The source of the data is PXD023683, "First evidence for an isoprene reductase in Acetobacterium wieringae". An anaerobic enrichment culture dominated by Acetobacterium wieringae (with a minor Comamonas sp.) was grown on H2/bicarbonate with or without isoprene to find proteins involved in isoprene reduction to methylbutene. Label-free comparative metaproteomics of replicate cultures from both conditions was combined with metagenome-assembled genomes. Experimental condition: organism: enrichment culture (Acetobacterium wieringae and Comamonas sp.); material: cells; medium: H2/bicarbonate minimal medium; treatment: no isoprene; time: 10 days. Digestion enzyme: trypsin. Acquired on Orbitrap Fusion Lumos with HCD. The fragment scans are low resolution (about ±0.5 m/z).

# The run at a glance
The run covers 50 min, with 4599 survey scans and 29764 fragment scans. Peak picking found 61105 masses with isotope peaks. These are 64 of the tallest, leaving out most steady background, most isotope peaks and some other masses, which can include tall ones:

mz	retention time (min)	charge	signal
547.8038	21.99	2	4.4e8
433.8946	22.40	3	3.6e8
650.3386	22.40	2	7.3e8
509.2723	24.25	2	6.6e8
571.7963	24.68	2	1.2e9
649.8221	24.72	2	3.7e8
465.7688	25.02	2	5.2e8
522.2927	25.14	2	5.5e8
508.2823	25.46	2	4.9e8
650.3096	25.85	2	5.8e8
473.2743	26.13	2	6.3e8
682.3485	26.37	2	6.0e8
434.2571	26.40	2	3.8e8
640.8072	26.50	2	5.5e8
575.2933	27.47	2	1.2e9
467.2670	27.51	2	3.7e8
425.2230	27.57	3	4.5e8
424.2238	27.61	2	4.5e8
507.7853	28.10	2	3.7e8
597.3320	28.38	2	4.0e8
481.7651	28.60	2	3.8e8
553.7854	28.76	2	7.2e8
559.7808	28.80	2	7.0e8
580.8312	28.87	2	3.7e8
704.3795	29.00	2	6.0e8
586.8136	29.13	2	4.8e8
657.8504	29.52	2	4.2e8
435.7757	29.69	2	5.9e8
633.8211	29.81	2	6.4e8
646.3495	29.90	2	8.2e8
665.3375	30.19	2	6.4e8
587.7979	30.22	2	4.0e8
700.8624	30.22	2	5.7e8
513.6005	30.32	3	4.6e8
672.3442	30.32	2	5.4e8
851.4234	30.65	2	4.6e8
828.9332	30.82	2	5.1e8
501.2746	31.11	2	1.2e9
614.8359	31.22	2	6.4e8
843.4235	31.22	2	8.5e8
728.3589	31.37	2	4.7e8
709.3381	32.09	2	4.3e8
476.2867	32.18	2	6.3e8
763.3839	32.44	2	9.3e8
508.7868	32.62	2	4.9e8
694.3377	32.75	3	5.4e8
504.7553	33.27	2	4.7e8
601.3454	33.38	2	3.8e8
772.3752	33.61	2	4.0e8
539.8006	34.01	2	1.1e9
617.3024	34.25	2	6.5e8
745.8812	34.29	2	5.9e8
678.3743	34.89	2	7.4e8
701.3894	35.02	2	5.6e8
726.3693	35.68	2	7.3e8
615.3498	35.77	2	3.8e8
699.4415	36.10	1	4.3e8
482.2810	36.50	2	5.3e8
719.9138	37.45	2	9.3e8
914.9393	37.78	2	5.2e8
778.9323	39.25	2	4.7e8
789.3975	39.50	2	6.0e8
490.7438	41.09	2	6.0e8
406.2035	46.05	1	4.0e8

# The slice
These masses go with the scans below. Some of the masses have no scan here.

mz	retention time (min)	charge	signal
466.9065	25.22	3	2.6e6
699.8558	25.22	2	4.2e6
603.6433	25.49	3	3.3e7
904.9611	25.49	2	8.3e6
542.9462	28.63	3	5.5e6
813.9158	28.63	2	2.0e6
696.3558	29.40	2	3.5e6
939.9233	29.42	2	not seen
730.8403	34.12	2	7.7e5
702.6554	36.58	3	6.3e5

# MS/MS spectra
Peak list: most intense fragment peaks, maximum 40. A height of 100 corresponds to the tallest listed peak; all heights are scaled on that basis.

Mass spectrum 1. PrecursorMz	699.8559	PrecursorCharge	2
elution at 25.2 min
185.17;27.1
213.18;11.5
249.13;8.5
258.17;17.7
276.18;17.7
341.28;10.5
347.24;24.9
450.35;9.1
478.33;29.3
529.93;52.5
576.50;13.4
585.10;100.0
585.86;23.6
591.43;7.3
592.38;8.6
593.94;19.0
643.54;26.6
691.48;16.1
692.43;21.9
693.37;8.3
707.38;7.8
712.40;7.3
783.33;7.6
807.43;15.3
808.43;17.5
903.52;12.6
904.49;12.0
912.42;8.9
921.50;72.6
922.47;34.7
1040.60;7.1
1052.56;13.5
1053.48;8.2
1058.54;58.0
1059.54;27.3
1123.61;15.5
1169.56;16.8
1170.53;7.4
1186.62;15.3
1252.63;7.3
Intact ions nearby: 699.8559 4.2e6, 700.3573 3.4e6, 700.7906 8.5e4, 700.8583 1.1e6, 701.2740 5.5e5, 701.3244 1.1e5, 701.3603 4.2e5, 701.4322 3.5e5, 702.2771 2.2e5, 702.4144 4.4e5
Rank 1: LVQHNDTLMAEK [0.99]
Identified fragments:
276.18 → y2
347.24 → y3
591.43 → y5
692.43 → y6
807.43 → y7
921.50 → y8
1058.54 → y9
529.93 → y9^2
1186.62 → y10
593.94 → y10^2
643.54 → y11^2
213.18 → b2
341.28 → b3
592.38 → b5
707.38 → b6
808.43 → b7
1052.56 → b9
1123.61 → b10
1252.63 → b11
258.17 → y2-18
1040.60 → y9-18
1169.56 → y10-17
585.10 → y10-18^2
903.52 → b8-18
185.17 → a2
450.35 → a4
478.33 → b4 or y4
693.37 → y6 M+1
922.47 → y8 M+1
1053.48 → b9 M+1
1059.54 → y9 M+1
1170.53 → y10-17 M+1

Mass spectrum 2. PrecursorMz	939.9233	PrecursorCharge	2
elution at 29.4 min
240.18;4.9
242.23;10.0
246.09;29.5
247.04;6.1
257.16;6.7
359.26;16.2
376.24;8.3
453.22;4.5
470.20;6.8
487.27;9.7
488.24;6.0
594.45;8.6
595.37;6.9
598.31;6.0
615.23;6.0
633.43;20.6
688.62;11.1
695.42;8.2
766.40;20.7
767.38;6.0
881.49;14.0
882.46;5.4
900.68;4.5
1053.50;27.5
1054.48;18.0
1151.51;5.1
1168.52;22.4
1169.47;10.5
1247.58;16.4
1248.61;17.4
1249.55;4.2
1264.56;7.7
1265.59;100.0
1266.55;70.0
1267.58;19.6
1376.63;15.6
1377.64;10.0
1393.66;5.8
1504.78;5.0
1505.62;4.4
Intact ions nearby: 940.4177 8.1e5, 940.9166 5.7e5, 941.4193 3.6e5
Rank 1: MNLQQPNGN[+0.9840]DATGTFNR [0.85]; MNLQQPN[+0.9840]GNDATGTFNR [0.10]
Identified fragments under the best match:
594.45 → y5
695.42 → y6
766.40 → y7
881.49 → y8
1053.50 → y10
1264.56 → y12
246.09 → b2
359.26 → b3
487.27 → b4
615.23 → b5
1247.58 → y12-17
470.20 → b4-17
598.31 → b5-17
767.38 → y7 M+1
882.46 → y8 M+1
1054.48 → y10 M+1

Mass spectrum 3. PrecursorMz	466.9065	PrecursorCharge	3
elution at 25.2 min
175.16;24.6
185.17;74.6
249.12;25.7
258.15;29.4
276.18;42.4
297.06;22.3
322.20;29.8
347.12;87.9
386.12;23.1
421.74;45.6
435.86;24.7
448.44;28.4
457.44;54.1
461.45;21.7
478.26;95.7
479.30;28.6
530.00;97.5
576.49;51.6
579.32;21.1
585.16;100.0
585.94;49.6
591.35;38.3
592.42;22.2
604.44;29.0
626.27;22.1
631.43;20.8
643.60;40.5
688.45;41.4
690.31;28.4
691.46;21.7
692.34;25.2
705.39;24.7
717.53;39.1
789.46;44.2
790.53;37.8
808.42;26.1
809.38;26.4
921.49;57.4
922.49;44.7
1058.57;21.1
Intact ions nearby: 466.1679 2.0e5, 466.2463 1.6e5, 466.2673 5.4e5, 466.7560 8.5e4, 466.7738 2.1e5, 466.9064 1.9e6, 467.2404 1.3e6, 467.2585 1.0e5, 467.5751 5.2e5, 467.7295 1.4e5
Same neutral mass as scan 1, at another charge and at about the same time. Shared peaks include scan 1's b7, y2, y3, y5, y6, y9, y9^2 and y11^2.
Rank 1: LVQHNDTLMAEK [0.99]
Identified fragments:
276.18 → y2
347.12 → y3
591.35 → y5
692.34 → y6
1058.57 → y9
530.00 → y9^2
643.60 → y11^2
808.42 → b7
258.15 → y2-18
690.31 → b6-17
185.17 → a2
461.45 → b8^2 or y8^2
478.26 → y4 or b4
921.49 → y8 or b8

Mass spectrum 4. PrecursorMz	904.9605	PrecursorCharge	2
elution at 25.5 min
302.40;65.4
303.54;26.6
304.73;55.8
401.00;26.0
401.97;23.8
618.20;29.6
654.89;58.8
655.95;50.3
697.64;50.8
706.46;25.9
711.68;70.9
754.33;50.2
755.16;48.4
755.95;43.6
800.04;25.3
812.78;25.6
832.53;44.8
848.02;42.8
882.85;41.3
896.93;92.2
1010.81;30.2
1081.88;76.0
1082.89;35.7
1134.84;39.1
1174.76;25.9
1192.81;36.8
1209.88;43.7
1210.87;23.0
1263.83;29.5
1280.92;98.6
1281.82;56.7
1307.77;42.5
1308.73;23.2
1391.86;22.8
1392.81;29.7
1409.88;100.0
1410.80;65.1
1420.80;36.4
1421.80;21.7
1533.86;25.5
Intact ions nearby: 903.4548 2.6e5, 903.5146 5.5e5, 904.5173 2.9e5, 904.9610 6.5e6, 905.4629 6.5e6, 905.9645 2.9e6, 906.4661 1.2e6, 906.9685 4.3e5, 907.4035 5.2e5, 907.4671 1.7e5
Rank 1: DANVEAQAQKHDIIEK [0.99]
Identified fragments:
882.85 → y7
1010.81 → y8
1081.88 → y9
1209.88 → y10
1280.92 → y11
1409.88 → y12
1192.81 → b11
1307.77 → b12
1420.80 → b13
1533.86 → b14
1263.83 → y11-17
1391.86 → y12-18
1174.76 → b11-18
1392.81 → a13 or y12-17
1082.89 → y9 M+1
1210.87 → y10 M+1
1281.82 → y11 M+1
1308.73 → b12 M+1
1410.80 → y12 M+1
1421.80 → b13 M+1

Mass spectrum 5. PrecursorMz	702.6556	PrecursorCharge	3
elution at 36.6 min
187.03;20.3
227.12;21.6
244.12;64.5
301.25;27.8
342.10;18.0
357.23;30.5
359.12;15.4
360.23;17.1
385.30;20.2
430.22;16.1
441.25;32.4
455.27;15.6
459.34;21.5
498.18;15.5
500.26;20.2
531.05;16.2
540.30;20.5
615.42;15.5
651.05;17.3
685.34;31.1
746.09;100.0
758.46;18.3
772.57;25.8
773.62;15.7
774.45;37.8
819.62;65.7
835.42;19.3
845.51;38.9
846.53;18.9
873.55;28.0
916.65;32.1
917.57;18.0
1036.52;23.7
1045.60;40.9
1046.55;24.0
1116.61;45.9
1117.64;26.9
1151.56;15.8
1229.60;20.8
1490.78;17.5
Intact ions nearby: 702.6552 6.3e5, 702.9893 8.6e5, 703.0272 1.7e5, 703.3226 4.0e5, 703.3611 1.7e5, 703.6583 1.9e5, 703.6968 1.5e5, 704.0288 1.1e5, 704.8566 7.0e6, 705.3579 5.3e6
Rank 1: ADNFDNEALAEAAAYVHER [0.99]
Identified fragments:
441.25 → y3
540.30 → y4
774.45 → y6
845.51 → y7
916.65 → y8
1045.60 → y9
1116.61 → y10
1229.60 → y11
615.42 → y11^2
651.05 → y12^2
772.57 → y14^2
187.03 → b2
301.25 → b3
430.22 → b4-18
846.53 → y7 M+1
917.57 → y8 M+1
1046.55 → y9 M+1
1117.64 → y10 M+1

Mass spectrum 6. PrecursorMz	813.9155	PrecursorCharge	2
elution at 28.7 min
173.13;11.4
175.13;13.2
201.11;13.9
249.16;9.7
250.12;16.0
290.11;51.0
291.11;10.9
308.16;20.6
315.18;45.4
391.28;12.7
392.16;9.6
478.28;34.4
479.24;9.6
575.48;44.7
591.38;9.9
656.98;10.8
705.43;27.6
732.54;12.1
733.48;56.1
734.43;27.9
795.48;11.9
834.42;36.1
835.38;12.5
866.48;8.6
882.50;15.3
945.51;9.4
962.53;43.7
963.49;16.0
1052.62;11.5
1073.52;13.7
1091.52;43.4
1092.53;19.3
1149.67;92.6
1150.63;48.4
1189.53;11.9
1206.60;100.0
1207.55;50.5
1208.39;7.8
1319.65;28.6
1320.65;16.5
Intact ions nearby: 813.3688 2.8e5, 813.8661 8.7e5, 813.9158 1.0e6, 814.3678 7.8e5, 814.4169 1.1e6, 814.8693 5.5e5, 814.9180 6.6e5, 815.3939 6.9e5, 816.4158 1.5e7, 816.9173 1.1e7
Rank 1: SINYPGLAEQQAAHK [0.99]
Identified fragments:
882.50 → y8
1052.62 → y10
1149.67 → y11
656.98 → y12^2
201.11 → b2
315.18 → b3
478.28 → b4
945.51 → b9
1073.52 → b10
173.13 → a2
575.48 → y11^2 or b5
479.24 → b4 M+1
1150.63 → y11 M+1

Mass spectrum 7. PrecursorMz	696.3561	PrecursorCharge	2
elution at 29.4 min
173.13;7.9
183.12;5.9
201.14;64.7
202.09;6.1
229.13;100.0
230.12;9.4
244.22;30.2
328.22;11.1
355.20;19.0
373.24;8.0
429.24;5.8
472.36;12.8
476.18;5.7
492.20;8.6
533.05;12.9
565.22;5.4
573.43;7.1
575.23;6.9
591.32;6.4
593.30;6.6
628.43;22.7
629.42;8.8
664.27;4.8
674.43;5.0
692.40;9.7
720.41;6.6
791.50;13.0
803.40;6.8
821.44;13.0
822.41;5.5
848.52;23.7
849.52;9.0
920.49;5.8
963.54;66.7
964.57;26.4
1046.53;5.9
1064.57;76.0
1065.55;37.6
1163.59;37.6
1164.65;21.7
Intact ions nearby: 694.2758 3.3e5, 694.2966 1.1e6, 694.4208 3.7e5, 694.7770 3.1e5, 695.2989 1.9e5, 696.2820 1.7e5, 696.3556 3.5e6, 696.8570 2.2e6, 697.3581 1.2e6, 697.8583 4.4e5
Rank 1: VEVTN[+0.9840]GYGVVEPK [0.99]
Identified fragments:
244.22 → y2
373.24 → y3
472.36 → y4
628.43 → y6
791.50 → y7
848.52 → y8
963.54 → y9
1064.57 → y10
533.05 → y10^2
1163.59 → y11
229.13 → b2
328.22 → b3
429.24 → b4
821.44 → b8
920.49 → b9
355.20 → y3-18
1046.53 → y10-18
803.40 → b8-18
201.14 → a2
629.42 → y6 M+1
822.41 → b8 M+1
849.52 → y8 M+1
964.57 → y9 M+1
1065.55 → y10 M+1
1164.65 → y11 M+1

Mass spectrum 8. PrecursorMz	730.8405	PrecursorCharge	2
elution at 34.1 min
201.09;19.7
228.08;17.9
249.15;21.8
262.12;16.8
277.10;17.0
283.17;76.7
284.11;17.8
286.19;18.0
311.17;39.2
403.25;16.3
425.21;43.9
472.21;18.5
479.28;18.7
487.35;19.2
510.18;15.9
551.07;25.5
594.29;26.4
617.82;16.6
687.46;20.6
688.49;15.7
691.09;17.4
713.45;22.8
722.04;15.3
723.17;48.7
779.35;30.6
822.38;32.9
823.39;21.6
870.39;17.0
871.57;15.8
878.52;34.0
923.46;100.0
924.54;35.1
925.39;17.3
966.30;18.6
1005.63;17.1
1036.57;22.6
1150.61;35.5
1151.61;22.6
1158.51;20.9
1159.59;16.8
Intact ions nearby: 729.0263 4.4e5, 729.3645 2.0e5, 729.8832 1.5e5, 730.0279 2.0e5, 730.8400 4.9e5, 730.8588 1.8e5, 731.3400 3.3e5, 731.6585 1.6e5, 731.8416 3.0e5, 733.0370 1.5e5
Rank 1: YFNITVEDMNSK [0.99]
Identified fragments:
479.28 → y4
594.29 → y5
723.17 → y6
822.38 → y7
923.46 → y8
1036.57 → y9
1150.61 → y10
311.17 → b2
425.21 → b3
283.17 → a2
722.04 → precursor-18^2
823.39 → y7 M+1
924.54 → y8 M+1
1151.61 → y10 M+1

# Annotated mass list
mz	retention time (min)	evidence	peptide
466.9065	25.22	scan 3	LVQHNDTLMAEK
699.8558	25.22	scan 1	LVQHNDTLMAEK
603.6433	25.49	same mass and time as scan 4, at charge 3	DANVEAQAQKHDIIEK
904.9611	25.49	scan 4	DANVEAQAQKHDIIEK
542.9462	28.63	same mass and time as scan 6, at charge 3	SINYPGLAEQQAAHK
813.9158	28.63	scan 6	SINYPGLAEQQAAHK
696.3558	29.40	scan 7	VEVTN[+0.9840]GYGVVEPK
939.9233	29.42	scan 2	MNLQQPNGN[+0.9840]DATGTFNR (site uncertain)
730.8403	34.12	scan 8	YFNITVEDMNSK
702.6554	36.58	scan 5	ADNFDNEALAEAAAYVHER